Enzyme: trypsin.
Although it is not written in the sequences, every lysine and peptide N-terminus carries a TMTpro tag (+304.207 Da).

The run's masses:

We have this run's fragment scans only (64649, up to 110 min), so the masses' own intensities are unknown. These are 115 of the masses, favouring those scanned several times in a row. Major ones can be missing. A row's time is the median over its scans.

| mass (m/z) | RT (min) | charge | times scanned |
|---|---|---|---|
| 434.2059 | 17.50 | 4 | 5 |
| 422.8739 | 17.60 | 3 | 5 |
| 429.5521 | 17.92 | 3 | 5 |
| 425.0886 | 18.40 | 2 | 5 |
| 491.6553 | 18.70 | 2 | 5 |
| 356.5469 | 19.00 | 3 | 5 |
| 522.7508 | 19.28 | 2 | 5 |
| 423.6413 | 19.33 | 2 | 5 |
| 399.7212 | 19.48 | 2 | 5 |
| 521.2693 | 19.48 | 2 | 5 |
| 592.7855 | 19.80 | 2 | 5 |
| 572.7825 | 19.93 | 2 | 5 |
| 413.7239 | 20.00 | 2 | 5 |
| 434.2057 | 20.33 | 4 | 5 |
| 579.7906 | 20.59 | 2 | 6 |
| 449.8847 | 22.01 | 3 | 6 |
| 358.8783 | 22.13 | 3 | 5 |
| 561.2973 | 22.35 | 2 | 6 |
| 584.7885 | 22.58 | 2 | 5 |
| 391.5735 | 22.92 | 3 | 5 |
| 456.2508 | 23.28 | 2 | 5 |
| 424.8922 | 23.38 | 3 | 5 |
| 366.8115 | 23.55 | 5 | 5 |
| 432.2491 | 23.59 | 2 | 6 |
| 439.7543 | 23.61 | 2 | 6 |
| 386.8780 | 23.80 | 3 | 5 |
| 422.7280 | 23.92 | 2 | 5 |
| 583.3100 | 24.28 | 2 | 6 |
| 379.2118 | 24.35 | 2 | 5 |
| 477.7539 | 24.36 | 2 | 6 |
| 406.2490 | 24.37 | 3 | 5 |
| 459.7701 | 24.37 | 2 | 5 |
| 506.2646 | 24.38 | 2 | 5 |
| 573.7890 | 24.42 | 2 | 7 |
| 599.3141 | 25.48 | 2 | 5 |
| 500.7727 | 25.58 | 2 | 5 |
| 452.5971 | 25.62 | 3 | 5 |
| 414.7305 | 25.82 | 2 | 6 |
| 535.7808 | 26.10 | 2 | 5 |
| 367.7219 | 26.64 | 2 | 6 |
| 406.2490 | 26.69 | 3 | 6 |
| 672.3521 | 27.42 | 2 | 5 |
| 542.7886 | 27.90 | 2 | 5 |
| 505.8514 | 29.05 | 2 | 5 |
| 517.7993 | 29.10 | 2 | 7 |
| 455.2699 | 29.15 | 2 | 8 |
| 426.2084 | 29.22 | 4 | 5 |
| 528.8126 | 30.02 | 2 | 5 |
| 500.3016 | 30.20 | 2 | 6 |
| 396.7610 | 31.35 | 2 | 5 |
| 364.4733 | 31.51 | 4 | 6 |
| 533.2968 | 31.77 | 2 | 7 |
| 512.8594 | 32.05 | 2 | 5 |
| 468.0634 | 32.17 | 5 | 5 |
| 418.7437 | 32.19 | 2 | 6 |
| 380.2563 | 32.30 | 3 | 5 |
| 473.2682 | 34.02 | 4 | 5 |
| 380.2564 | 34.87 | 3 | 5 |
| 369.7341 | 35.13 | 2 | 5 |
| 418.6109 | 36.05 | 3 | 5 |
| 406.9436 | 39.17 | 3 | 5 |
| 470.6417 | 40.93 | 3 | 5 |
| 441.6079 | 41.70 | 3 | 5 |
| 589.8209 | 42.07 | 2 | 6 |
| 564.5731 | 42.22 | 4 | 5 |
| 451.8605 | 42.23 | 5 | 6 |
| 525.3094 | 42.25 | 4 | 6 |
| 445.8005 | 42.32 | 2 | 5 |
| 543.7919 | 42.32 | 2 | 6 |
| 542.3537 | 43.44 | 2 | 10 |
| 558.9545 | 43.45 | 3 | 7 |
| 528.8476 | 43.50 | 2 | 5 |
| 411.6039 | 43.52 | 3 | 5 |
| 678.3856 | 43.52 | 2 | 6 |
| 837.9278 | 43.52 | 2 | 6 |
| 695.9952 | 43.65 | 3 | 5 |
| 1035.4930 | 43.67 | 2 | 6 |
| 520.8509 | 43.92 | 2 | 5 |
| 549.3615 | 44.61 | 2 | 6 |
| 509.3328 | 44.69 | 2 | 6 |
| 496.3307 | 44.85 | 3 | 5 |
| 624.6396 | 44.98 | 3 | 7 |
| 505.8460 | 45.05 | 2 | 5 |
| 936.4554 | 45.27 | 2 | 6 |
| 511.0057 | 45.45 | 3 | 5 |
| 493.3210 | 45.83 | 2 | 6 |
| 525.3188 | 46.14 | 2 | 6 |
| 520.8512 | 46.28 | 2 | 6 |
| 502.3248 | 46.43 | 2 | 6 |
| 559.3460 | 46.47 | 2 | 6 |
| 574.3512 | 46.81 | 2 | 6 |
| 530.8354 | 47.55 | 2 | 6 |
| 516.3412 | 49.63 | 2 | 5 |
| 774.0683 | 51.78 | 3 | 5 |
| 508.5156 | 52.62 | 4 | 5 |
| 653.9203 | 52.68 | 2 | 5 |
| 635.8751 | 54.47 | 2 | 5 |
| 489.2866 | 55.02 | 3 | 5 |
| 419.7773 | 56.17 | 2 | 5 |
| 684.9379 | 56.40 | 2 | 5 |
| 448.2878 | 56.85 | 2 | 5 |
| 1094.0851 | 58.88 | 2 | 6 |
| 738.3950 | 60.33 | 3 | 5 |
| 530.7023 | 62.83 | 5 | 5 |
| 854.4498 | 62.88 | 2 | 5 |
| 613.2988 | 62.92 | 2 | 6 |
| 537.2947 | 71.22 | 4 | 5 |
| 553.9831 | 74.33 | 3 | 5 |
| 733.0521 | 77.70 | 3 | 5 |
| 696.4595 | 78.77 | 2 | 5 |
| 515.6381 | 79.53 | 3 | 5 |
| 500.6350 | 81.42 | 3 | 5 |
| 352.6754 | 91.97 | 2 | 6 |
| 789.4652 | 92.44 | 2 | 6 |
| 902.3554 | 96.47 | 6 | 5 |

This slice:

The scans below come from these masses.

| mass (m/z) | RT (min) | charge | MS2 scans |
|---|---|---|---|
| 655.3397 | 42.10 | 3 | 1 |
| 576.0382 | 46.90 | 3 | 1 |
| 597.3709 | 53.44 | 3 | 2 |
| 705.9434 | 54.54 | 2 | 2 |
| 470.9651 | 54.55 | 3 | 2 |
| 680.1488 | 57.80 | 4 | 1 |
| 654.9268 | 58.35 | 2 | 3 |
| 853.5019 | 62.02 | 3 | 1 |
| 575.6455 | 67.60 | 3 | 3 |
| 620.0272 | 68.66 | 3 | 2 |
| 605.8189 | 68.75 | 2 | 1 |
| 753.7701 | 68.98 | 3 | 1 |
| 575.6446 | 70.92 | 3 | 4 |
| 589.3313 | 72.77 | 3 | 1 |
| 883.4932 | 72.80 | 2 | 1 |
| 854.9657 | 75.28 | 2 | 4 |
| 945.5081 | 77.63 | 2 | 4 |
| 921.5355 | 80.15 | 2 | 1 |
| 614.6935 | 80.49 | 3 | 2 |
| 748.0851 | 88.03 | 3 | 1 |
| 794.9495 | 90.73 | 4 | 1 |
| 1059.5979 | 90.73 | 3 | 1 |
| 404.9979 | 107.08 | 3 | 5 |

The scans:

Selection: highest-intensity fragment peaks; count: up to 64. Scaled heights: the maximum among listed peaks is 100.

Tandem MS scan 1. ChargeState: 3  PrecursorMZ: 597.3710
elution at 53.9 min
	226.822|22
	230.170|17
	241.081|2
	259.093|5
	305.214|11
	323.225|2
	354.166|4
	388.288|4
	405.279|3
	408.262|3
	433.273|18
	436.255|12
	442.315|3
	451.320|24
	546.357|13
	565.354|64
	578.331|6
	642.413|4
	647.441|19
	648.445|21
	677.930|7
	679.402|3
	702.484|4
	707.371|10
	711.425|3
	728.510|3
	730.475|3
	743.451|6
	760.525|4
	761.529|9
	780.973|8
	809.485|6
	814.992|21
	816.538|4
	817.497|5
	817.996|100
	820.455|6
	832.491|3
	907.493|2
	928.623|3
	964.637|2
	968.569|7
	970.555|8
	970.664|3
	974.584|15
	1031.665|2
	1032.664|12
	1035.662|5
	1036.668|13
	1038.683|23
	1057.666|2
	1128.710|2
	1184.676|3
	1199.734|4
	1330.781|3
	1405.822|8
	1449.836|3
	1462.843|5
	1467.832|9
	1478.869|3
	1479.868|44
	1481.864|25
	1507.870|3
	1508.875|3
Annotated peaks: 451.320 is y(1), 442.315 is y(2)^2, 642.413 is y(6)^2, 677.930 is y(7)^2, 436.255 is b(1), 578.331 is b(3), 707.371 is b(4), 820.455 is b(5), 907.493 is b(6), 408.262 is a(1), 305.214 is tag ion
Sequence: MAAEISKK [very likely, 90%]

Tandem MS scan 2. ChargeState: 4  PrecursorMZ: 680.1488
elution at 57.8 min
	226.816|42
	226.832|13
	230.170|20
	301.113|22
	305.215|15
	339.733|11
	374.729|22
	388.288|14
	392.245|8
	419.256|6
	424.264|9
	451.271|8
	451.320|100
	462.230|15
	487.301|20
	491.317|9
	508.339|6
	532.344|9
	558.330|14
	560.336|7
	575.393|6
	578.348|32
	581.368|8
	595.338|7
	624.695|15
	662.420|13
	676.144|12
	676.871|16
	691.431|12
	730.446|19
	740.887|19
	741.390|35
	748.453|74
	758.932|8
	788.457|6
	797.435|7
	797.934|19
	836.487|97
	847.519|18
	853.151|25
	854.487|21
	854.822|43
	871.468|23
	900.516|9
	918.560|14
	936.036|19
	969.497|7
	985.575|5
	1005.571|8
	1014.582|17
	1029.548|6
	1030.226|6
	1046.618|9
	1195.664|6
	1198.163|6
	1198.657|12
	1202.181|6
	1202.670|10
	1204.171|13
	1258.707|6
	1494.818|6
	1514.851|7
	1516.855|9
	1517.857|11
Annotated peaks: 339.733 is y(3)^2, 730.446 is y(7)^2, 487.301 is y(7)^3, 836.487 is y(9)^2, 900.516 is y(10)^2, 936.036 is y(11)^2, 985.575 is y(12)^2, 392.245 is b(1), 491.317 is b(2), 578.348 is b(3), 691.431 is b(4), 748.453 is b(5), 847.519 is b(6), 918.560 is b(7), 1046.618 is b(8), 1258.707 is b(10), 1005.571 is y(13)-NH3^2, 560.336 is b(3)-H2O, 305.215 is tag ion
Sequence: SVSLGVAQPDAYKDKAR [near certain, 99%]

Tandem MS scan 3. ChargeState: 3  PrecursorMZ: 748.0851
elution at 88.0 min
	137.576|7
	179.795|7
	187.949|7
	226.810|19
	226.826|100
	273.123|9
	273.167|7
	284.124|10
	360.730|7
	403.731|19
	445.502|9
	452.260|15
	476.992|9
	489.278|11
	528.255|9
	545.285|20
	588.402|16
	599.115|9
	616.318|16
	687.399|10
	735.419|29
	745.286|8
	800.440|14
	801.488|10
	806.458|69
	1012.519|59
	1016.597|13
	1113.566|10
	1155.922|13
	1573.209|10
Annotated peaks: 545.285 is y(4), 616.318 is y(5), 800.440 is y(7), 1012.519 is y(9), 1113.566 is y(10), 735.419 is b(4), 806.458 is b(5), 1016.597 is b(7), 528.255 is y(4)-NH3, 284.124 is int(PDA)
Sequence: ITSEAPLLTPDALAPWSR [very likely, 90%]

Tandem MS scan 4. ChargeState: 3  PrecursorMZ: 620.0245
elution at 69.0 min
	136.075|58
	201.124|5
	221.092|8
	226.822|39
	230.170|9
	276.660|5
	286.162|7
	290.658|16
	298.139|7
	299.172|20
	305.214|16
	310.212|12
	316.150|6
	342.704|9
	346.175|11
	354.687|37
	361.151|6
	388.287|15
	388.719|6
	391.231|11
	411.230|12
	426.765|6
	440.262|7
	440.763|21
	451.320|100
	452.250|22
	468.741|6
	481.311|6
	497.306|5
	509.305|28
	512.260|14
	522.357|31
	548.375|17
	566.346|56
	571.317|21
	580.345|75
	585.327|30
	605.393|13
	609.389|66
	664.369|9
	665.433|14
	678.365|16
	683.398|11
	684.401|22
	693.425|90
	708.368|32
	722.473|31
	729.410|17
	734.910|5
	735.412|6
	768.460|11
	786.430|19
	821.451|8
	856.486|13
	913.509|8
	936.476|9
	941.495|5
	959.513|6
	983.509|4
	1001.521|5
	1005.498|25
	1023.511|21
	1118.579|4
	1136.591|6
Annotated peaks: 451.320 is y(1), 522.357 is y(2), 609.389 is y(3), 722.473 is y(4), 452.250 is b(1), 708.368 is b(3), 821.451 is b(4), 936.476 is b(5), 1023.511 is b(6), 1136.591 is b(7), 959.513 is b(6)-CH4SO, 1005.498 is b(6)-H2O, 1118.579 is b(7)-H2O, 298.139 is int(LDS-H2O), 316.150 is int(LDS), 305.214 is tag ion
Sequence: M(ox)QQLDSIISAK [near certain, 99%]
Probably co-isolated: GFAIYGGTGYDK [z=3] - 509.305 is b(2), 566.346 is y(2), 580.345 is b(3), 693.425 is b(4), 729.410 is y(3), 786.430 is y(4), 856.486 is b(5), 913.509 is b(6), 1001.521 is y(7)

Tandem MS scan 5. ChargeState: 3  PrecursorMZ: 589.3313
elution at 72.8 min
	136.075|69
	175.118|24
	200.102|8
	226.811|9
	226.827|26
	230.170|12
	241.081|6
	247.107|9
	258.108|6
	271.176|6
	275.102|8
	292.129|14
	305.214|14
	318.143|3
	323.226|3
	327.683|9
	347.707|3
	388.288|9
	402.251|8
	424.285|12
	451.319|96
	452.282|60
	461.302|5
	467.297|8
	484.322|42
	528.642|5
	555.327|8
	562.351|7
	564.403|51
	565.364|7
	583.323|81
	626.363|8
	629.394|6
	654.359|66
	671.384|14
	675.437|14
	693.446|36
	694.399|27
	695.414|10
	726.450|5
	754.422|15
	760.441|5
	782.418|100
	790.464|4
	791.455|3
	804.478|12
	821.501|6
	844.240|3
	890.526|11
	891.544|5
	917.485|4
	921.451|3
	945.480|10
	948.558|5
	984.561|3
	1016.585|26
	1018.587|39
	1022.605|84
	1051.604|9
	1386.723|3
Annotated peaks: 451.319 is y(1), 564.403 is y(2), 693.446 is y(3), 821.501 is y(4), 984.561 is y(5), 452.282 is b(1), 583.323 is b(2), 654.359 is b(3), 782.418 is b(4), 945.480 is b(5), 675.437 is y(3)-H2O, 804.478 is y(4)-NH3, 402.251 is y(4)-H2O^2, 424.285 is a(1), 555.327 is a(2), 626.363 is a(3), 754.422 is a(4), 917.485 is a(5), 200.102 is int(AQ), 258.108 is int(QE), 292.129 is int(QY), 136.075 is immonium Y, 305.214 is tag ion
Sequence: FMAQYQELK [near certain, 99%]

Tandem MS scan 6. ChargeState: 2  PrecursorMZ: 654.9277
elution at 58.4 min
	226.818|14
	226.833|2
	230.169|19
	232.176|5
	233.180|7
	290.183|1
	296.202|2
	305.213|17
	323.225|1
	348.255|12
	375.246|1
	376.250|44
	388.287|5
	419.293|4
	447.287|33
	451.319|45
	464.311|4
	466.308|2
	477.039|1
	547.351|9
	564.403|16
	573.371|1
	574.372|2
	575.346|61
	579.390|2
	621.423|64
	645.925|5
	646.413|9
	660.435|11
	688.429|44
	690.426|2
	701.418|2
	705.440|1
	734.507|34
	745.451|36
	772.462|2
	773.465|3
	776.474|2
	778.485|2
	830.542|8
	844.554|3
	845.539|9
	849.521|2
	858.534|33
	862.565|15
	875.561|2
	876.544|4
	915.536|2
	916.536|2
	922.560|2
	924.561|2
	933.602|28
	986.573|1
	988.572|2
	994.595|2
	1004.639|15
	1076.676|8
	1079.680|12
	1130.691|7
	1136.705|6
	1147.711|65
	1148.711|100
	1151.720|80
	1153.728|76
Annotated peaks: 451.319 is y(1), 564.403 is y(2), 621.423 is y(3), 734.507 is y(4), 862.565 is y(5), 933.602 is y(6), 376.250 is b(1), 447.287 is b(2), 575.346 is b(3), 688.429 is b(4), 745.451 is b(5), 858.534 is b(6), 845.539 is y(5)-NH3, 348.255 is a(1), 419.293 is a(2), 547.351 is a(3), 660.435 is a(4), 830.542 is a(6), 645.925 is parent-H2O^2, 646.413 is parent-NH3^2, 305.213 is tag ion
Sequence: AAQLGLK [toss-up, 50%]; AAQIGLK [toss-up, 50%]
I/L variants: identical fragment masses.

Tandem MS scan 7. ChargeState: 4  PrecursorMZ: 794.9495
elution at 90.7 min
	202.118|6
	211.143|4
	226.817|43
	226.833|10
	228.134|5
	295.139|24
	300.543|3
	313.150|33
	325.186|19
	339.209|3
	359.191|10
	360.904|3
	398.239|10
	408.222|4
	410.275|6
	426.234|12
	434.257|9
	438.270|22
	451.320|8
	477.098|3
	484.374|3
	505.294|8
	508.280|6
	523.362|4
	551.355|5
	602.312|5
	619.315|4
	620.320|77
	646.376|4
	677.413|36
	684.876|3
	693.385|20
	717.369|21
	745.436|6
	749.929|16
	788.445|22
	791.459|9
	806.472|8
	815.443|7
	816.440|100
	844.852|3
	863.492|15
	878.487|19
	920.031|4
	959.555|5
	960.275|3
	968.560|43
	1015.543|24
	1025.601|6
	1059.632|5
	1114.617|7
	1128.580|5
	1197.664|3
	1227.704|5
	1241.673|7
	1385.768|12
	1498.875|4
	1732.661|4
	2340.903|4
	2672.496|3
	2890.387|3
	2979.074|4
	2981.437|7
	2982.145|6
Annotated peaks: 451.320 is y(1), 677.413 is y(3), 339.209 is y(3)^2, 791.459 is y(4), 878.487 is y(5), 1015.543 is y(6), 508.280 is y(6)^2, 1114.617 is y(7), 1227.704 is y(8), 1385.768 is y(10), 693.385 is y(10)^2, 1498.875 is y(11), 749.929 is y(11)^2, 806.472 is y(12)^2, 863.492 is y(13)^2, 920.031 is y(14)^2, 968.560 is y(15)^2, 2672.496 is y(22), 434.257 is b(1), 505.294 is b(2), 620.320 is b(3), 717.369 is b(4), 816.440 is b(5), 1128.580 is b(8), 1241.673 is b(9), 684.876 is y(10)-NH3^2, 959.555 is y(15)-H2O^2, 602.312 is b(3)-H2O, 788.445 is a(5), 211.143 is int(LP), 228.134 is int(LN), 295.139 is int(PSQ-H2O), 313.150 is int(PSQ), 325.186 is int(PLN), 398.239 is int(NLIG), 426.234 is int(PSQL), 438.270 is int(LPLN), 551.355 is int(PLNLI)
Sequence: EADPVPSQLPLNLIGTLVHSNPEK [near certain, 99%]

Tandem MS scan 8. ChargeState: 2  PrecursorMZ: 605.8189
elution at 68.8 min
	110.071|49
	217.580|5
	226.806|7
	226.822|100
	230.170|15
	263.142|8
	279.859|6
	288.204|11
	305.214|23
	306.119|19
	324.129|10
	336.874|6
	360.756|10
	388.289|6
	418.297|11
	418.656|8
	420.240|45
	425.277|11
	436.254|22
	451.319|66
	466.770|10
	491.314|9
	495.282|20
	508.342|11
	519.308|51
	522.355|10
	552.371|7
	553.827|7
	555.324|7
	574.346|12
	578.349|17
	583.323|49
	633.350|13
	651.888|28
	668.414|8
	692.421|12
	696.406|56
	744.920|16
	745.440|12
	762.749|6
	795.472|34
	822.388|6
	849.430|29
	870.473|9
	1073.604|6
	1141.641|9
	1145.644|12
Annotated peaks: 263.142 is y(2), 420.240 is b(1), 519.308 is b(2), 633.350 is b(3), 849.430 is b(5), 491.314 is a(2), 305.214 is tag ion
Sequence: DVNSEVML [very likely, 95%]

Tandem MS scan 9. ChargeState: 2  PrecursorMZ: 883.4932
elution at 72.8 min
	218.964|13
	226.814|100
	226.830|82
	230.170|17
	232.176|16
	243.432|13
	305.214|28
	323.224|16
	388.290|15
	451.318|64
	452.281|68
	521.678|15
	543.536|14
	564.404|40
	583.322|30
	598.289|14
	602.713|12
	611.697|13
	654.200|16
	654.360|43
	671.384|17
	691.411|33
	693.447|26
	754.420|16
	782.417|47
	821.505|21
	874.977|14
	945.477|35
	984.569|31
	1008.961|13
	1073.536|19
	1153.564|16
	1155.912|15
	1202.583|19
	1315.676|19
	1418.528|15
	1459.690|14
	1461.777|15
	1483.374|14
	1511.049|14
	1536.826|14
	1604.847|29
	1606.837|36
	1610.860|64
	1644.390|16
The same neutral mass as scan 5, at another charge and at about the same time. Shared peaks include scan 5's b(3), b(4), b(5), y(1), y(2), y(3), y(4) and y(5).
Annotated peaks: 451.318 is y(1), 564.404 is y(2), 693.447 is y(3), 821.505 is y(4), 984.569 is y(5), 452.281 is b(1), 583.322 is b(2), 654.360 is b(3), 782.417 is b(4), 945.477 is b(5), 1073.536 is b(6), 1202.583 is b(7), 1315.676 is b(8), 754.420 is a(4), 874.977 is parent-NH3^2, 305.214 is tag ion
Sequence: FMAQYQELK [near certain, 99%]

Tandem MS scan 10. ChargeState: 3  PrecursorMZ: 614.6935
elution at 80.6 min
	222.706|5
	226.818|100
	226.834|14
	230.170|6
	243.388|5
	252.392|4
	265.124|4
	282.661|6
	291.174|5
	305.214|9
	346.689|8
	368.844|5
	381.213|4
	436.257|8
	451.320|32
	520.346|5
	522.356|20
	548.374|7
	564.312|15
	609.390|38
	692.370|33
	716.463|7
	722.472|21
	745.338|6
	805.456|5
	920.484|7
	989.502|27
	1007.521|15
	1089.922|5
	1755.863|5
Against scan 4, the neutral mass is about 15.99 Da lighter. Recurring here: that scan's y(1), y(2), y(3) and y(4). Shifted by that mass: scan 4's b(1) to 436.257, b(3) to 692.370, b(4) to 805.456, b(5) to 920.484, b(6) to 1007.521.
Annotated peaks: 451.320 is y(1), 522.356 is y(2), 609.390 is y(3), 722.472 is y(4), 436.257 is b(1), 564.312 is b(2), 692.370 is b(3), 805.456 is b(4), 920.484 is b(5), 1007.521 is b(6), 989.502 is b(6)-H2O, 305.214 is tag ion
Sequence: MQQLDSIISAK [near certain, 99%]

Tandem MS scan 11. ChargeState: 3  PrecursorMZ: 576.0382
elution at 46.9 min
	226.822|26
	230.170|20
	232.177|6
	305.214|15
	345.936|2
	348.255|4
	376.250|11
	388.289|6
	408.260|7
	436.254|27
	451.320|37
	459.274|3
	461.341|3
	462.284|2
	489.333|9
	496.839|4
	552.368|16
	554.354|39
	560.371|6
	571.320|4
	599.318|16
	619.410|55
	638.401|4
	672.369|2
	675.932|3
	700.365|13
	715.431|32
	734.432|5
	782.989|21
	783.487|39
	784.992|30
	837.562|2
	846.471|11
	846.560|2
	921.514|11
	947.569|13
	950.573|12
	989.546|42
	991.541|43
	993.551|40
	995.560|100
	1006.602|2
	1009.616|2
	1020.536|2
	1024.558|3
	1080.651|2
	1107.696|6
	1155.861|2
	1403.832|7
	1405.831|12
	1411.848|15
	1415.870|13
Annotated peaks: 451.320 is y(1), 619.410 is y(3), 734.432 is y(4), 675.932 is y(7)^2, 376.250 is b(1), 489.333 is b(2), 560.371 is b(3), 496.839 is b(4)^2, 1107.696 is b(5), 554.354 is b(5)^2, 638.401 is b(7)^2, 348.255 is a(1), 461.341 is a(2), 305.214 is tag ion
Sequence: AIAKDPAK [near certain, 99%]

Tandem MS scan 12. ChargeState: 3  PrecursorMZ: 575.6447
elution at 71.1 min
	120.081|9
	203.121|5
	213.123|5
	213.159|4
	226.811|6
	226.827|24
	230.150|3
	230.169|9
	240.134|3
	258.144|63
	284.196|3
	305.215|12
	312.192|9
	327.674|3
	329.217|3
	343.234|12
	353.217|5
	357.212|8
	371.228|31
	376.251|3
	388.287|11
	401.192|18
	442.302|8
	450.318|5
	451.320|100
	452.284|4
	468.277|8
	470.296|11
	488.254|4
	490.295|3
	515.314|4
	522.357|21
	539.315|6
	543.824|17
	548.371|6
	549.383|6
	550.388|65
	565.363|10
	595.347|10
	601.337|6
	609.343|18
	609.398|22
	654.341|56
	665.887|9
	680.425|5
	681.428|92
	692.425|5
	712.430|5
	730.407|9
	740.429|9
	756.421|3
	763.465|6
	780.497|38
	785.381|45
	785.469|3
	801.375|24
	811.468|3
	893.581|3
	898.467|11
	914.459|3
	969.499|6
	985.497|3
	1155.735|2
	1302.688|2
Annotated peaks: 451.320 is y(1), 522.357 is y(2), 740.429 is y(4), 811.468 is y(5), 468.277 is b(1), 539.315 is b(2), 654.341 is b(3), 801.375 is b(4), 914.459 is b(5), 985.497 is b(6), 305.215 is tag ion
Sequence: YADM(ox)LAMSAK [near certain, 98%]

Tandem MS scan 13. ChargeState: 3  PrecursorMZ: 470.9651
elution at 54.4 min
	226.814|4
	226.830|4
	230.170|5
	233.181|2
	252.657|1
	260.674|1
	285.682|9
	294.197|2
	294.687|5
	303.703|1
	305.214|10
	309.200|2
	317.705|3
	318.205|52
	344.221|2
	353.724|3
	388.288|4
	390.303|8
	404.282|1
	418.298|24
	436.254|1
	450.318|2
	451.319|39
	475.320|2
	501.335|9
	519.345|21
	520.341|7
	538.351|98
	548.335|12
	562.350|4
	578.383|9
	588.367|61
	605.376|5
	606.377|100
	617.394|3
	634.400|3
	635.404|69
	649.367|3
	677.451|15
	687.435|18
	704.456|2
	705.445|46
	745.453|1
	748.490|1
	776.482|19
Annotated peaks: 451.319 is y(1), 538.351 is y(2), 635.404 is y(3), 318.205 is y(3)^2, 353.724 is y(4)^2, 418.298 is b(1), 519.345 is b(2), 606.377 is b(3), 705.445 is b(4), 776.482 is b(5), 520.341 is y(2)-H2O, 260.674 is y(2)-H2O^2, 617.394 is y(3)-H2O, 309.200 is y(3)-H2O^2, 501.335 is b(2)-H2O, 588.367 is b(3)-H2O, 687.435 is b(4)-H2O, 390.303 is a(1), 578.383 is a(3), 677.451 is a(4), 748.490 is a(5), 305.214 is tag ion
Sequence: ITSVAPSK [near certain, 98%]

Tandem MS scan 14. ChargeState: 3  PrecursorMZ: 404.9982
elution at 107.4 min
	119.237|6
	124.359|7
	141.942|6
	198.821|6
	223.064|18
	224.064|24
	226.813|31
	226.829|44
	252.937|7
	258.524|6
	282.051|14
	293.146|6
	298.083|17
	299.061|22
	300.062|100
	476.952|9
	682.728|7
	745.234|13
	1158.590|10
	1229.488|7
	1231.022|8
Annotated peaks: nothing assigned
Sequence: no confident match

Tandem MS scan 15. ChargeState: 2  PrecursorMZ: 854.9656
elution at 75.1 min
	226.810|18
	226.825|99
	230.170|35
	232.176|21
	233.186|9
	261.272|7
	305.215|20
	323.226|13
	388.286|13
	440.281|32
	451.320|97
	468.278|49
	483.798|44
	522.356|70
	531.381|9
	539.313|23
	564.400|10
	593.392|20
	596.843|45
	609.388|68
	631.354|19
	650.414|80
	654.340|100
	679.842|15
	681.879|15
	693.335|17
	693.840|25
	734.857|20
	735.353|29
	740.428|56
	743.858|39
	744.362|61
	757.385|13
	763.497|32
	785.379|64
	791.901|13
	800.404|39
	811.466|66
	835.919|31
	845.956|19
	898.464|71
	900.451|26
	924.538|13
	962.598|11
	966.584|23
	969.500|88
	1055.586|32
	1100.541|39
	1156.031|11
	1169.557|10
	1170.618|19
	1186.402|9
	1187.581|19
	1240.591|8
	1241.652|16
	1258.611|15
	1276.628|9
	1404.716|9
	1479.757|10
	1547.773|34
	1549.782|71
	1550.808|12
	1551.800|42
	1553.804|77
Against scan 12, this peptide measures about 16.00 Da lighter. Shared peaks include that scan's b(1), b(2), b(3), y(1), y(2), y(4) and y(5). Shifted by that mass: scan 12's b(4) to 785.379, b(5) to 898.464, b(6) to 969.500.
Annotated peaks: 451.320 is y(1), 522.356 is y(2), 609.388 is y(3), 740.428 is y(4), 811.466 is y(5), 1055.586 is y(7), 1170.618 is y(8), 1241.652 is y(9), 468.278 is b(1), 539.313 is b(2), 654.340 is b(3), 785.379 is b(4), 898.464 is b(5), 969.500 is b(6), 1100.541 is b(7), 1187.581 is b(8), 1258.611 is b(9), 1169.557 is b(8)-H2O, 1240.591 is b(9)-H2O, 440.281 is a(1), 757.385 is a(4), 845.956 is parent-H2O^2, 305.215 is tag ion
Sequence: YADMLAMSAK [near certain, 99%]

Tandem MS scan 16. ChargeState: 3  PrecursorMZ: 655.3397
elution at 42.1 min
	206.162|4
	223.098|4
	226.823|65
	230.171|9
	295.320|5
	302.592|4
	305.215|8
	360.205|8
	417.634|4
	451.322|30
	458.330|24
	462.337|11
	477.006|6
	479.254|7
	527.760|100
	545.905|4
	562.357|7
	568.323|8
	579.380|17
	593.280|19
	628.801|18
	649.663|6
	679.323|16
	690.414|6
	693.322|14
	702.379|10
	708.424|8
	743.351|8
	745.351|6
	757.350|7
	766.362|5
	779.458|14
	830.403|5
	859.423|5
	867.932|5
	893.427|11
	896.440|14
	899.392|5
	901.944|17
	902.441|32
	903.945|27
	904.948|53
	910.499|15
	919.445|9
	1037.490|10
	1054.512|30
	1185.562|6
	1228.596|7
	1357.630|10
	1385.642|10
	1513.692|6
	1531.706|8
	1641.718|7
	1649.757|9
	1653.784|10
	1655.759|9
Annotated peaks: 451.322 is y(1), 579.380 is y(2), 708.424 is y(3), 779.458 is y(4), 910.499 is y(5), 360.205 is b(3)^2, 1054.512 is b(6), 527.760 is b(6)^2, 1185.562 is b(7), 593.280 is b(7)^2, 628.801 is b(8)^2, 1385.642 is b(9), 693.322 is b(9)^2, 1513.692 is b(10), 757.350 is b(10)^2, 690.414 is y(3)-H2O, 1228.596 is y(8)-NH3, 1357.630 is y(9)-NH3, 679.323 is y(9)-NH3^2, 743.351 is y(10)-H2O^2, 702.379 is b(3)-NH3, 1037.490 is b(6)-NH3, 649.663 is parent-NH3^3, 305.215 is tag ion
Sequence: REEYGDMAEQK [near certain, 99%]

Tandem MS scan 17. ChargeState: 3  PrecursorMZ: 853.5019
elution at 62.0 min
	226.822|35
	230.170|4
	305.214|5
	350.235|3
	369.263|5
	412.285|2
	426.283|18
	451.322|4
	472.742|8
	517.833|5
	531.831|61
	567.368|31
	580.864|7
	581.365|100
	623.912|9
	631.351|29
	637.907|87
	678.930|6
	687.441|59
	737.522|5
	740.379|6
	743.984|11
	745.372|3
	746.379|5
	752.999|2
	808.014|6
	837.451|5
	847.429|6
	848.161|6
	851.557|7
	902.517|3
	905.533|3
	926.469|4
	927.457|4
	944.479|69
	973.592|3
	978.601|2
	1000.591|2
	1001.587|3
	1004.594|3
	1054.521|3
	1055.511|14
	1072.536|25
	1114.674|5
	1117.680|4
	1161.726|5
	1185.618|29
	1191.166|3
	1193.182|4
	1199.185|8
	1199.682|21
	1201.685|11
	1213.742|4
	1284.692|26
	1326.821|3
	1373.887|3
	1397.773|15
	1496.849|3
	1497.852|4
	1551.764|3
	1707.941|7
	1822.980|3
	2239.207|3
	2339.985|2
Annotated peaks: 631.351 is y(6), 746.379 is y(7), 847.429 is y(8), 944.479 is y(9), 472.742 is y(9)^2, 1072.536 is y(10), 1185.618 is y(11), 1284.692 is y(12), 1397.773 is y(13), 1496.849 is y(14), 1707.941 is y(16), 737.522 is b(1), 369.263 is b(1)^2, 851.557 is b(2), 426.283 is b(2)^2, 531.831 is b(4)^2, 1161.726 is b(5), 581.365 is b(5)^2, 637.907 is b(6)^2, 1373.887 is b(7), 687.441 is b(7)^2, 743.984 is b(8)^2, 808.014 is b(9)^2, 926.469 is y(9)-H2O, 927.457 is y(9)-NH3, 1054.521 is y(10)-H2O, 1055.511 is y(10)-NH3, 678.930 is b(7)-NH3^2, 305.214 is tag ion, 1497.852 is y(14) 13C
Sequence: KNPNVIVIQPTDNSALAR [near certain, 99%]

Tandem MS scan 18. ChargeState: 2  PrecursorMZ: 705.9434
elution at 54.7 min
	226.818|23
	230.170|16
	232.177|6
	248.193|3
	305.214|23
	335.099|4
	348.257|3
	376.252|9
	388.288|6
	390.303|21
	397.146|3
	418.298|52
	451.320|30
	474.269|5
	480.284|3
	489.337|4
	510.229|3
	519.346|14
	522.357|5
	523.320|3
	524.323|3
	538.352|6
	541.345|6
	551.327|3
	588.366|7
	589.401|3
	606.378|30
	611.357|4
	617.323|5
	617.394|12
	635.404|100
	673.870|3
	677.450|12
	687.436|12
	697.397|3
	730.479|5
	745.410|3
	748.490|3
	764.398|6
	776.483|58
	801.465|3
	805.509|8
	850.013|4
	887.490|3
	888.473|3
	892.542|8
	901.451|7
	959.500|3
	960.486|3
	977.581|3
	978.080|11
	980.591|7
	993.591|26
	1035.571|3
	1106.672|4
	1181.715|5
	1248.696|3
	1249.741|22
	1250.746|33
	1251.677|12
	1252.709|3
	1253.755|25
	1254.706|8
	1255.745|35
Same neutral mass as scan 13, at another charge and at about the same time. The peaks in common include scan 13's b(1), b(2), b(3), b(5), y(1), y(2) and y(3).
Annotated peaks: 451.320 is y(1), 538.352 is y(2), 635.404 is y(3), 805.509 is y(5), 892.542 is y(6), 993.591 is y(7), 418.298 is b(1), 519.346 is b(2), 606.378 is b(3), 776.483 is b(5), 617.394 is y(3)-H2O, 588.366 is b(3)-H2O, 687.436 is b(4)-H2O, 390.303 is a(1), 748.490 is a(5), 305.214 is tag ion
Sequence: ITSVAPSK [very likely, 85%]

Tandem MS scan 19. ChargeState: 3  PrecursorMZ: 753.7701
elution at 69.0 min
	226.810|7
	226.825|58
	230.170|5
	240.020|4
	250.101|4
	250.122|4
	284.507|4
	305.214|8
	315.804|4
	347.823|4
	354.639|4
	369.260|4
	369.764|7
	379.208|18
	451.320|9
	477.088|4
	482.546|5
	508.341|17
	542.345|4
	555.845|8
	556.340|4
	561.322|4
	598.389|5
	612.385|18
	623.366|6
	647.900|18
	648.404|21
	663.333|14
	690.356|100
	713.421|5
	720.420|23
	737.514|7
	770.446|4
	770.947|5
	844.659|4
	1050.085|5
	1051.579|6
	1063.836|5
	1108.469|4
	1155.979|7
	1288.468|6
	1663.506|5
Annotated peaks: 451.320 is y(1), 508.341 is y(2), 623.366 is y(3), 720.420 is y(4), 737.514 is b(1), 369.260 is b(1)^2, 555.845 is b(4)^2, 612.385 is b(5)^2, 647.900 is b(6)^2, 713.421 is b(7)^2, 770.446 is b(8)^2, 305.214 is tag ion, 648.404 is b(6)^2 13C, 770.947 is b(8)^2 13C
Sequence: KPEFLAMNPN(deam)GK [very likely, 90%]

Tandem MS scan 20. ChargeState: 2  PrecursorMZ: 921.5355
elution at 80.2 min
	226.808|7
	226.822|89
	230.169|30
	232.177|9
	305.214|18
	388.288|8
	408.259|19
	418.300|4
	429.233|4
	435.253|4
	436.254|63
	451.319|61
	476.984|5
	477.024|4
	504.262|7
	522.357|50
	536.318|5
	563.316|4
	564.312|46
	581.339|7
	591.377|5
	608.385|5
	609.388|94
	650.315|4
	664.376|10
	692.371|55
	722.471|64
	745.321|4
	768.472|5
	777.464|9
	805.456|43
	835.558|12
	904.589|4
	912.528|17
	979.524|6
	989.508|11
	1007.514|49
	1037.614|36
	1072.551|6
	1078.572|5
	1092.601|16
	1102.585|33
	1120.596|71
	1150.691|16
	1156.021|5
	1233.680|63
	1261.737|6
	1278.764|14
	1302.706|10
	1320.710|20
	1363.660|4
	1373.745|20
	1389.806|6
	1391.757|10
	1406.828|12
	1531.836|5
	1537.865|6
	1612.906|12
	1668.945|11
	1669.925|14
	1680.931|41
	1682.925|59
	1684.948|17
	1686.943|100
Same neutral mass as scan 10, in a different charge state and at about the same time. Shared peaks include that scan's b(2), b(3), b(4), b(6), y(1), y(2), y(3) and y(4).
Annotated peaks: 451.319 is y(1), 522.357 is y(2), 609.388 is y(3), 722.471 is y(4), 835.558 is y(5), 1037.614 is y(7), 1150.691 is y(8), 1278.764 is y(9), 1406.828 is y(10), 436.254 is b(1), 564.312 is b(2), 692.371 is b(3), 805.456 is b(4), 1007.514 is b(6), 1120.596 is b(7), 1233.680 is b(8), 1320.710 is b(9), 1391.757 is b(10), 591.377 is y(3)-H2O, 1261.737 is y(9)-NH3, 989.508 is b(6)-H2O, 1102.585 is b(7)-H2O, 1302.706 is b(9)-H2O, 1373.745 is b(10)-H2O, 408.259 is a(1), 536.318 is a(2), 664.376 is a(3), 777.464 is a(4), 979.524 is a(6), 1092.601 is a(7), 912.528 is parent-H2O^2, 429.233 is int(LDSI), 305.214 is tag ion
Sequence: MQQLDSIISAK [near certain, 99%]

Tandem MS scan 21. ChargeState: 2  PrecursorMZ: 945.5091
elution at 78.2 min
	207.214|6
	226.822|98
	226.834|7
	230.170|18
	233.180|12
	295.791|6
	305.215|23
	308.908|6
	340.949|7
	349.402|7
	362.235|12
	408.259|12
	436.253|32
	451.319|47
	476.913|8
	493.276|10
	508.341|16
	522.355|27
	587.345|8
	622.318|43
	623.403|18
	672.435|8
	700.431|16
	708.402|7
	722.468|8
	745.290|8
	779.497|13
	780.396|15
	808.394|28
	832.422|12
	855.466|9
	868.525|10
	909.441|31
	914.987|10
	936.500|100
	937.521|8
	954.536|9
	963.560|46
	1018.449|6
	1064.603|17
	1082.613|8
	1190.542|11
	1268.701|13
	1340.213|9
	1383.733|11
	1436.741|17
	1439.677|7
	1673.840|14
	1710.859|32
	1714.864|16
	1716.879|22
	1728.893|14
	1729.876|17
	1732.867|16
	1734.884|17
Annotated peaks: 451.319 is y(1), 522.355 is y(2), 623.403 is y(3), 722.468 is y(4), 779.497 is y(5), 1082.613 is y(7), 1268.701 is y(8), 436.253 is b(1), 493.276 is b(2), 622.318 is b(3), 808.394 is b(4), 909.441 is b(5), 1439.677 is b(10), 963.560 is y(6)-H2O, 1064.603 is y(7)-H2O, 1436.741 is y(10)-H2O, 408.259 is a(1), 780.396 is a(4), 936.500 is parent-H2O^2, 305.215 is tag ion
Sequence: MGEWTW(ox)GVTAK [very likely, 90%]

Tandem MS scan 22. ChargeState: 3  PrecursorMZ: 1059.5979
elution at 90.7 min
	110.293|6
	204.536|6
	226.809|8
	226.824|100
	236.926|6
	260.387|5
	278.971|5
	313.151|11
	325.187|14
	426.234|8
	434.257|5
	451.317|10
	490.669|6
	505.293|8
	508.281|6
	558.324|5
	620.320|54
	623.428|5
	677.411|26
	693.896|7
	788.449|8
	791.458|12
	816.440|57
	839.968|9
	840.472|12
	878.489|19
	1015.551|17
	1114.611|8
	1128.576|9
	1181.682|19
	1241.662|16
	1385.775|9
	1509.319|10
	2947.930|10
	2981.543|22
Same neutral mass as scan 7, at another charge and at about the same time. Recurring here: scan 7's y(1), y(3), y(4), y(5), y(6), y(6)^2, y(7) and y(10).
Annotated peaks: 451.317 is y(1), 677.411 is y(3), 791.458 is y(4), 878.489 is y(5), 1015.551 is y(6), 508.281 is y(6)^2, 1114.611 is y(7), 1385.775 is y(10), 434.257 is b(1), 505.293 is b(2), 620.320 is b(3), 816.440 is b(5), 1128.576 is b(8), 1241.662 is b(9), 788.449 is a(5), 313.151 is int(PSQ), 325.187 is int(PLN), 426.234 is int(PSQL)
Sequence: EADPVPSQLPLNLIGTLVHSNPEK [near certain, 99%]

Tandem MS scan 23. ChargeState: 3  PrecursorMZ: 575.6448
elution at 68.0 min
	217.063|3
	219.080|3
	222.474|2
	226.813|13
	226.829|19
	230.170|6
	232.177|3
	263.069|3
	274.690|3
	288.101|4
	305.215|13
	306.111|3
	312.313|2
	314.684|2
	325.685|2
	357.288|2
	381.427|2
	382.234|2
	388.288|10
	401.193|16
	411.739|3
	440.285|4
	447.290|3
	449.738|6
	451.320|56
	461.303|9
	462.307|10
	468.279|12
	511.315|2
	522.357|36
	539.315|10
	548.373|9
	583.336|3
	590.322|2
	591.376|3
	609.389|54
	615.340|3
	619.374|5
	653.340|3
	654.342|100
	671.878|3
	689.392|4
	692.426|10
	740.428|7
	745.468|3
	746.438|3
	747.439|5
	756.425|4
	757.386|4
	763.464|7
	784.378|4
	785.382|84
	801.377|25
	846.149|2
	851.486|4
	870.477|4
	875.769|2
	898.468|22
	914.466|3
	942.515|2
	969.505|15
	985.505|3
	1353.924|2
Same precursor as scan 12, but 3 min earlier. A modification may sit on another residue here, which would move the fragments between the two sites. Recurring here: that scan's b(1), b(2), b(3), y(1) and y(2).
Annotated peaks: 451.320 is y(1), 522.357 is y(2), 609.389 is y(3), 756.425 is y(4), 468.279 is b(1), 539.315 is b(2), 654.342 is b(3), 785.382 is b(4), 898.468 is b(5), 969.505 is b(6), 591.376 is y(3)-H2O, 692.426 is y(4)-CH4SO, 763.464 is y(5)-CH4SO, 440.285 is a(1), 511.315 is a(2), 757.386 is a(4), 870.477 is a(5), 219.080 is int(AM(ox)), 288.101 is int(AM(ox)S-H2O), 306.111 is int(AM(ox)S), 305.215 is tag ion
Sequence: YADMLAM(ox)SAK [near certain, 98%]

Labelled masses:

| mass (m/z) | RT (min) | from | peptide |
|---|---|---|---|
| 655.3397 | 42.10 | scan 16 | REEYGDMAEQK |
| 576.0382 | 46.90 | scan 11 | AIAKDPAK |
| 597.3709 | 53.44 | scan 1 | MAAEISKK |
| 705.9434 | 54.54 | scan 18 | ITSVAPSK |
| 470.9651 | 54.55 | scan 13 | ITSVAPSK |
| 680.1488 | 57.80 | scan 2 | SVSLGVAQPDAYKDKAR |
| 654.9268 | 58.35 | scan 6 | AAQLGLK (I or L uncertain) |
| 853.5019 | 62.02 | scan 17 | KNPNVIVIQPTDNSALAR |
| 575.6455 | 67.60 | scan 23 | YADMLAM(ox)SAK |
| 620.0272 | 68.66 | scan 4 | M(ox)QQLDSIISAK |
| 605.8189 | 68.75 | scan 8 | DVNSEVML |
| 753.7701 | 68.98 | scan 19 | KPEFLAMNPN(deam)GK |
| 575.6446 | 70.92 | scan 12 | YADM(ox)LAMSAK |
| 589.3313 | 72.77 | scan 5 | FMAQYQELK |
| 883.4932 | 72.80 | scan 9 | FMAQYQELK |
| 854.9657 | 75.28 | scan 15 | YADMLAMSAK |
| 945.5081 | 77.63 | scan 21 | MGEWTW(ox)GVTAK |
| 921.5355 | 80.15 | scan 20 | MQQLDSIISAK |
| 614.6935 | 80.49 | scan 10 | MQQLDSIISAK |
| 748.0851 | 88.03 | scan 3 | ITSEAPLLTPDALAPWSR |
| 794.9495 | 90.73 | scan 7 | EADPVPSQLPLNLIGTLVHSNPEK |
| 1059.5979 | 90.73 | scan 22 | EADPVPSQLPLNLIGTLVHSNPEK |
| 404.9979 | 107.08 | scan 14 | no label |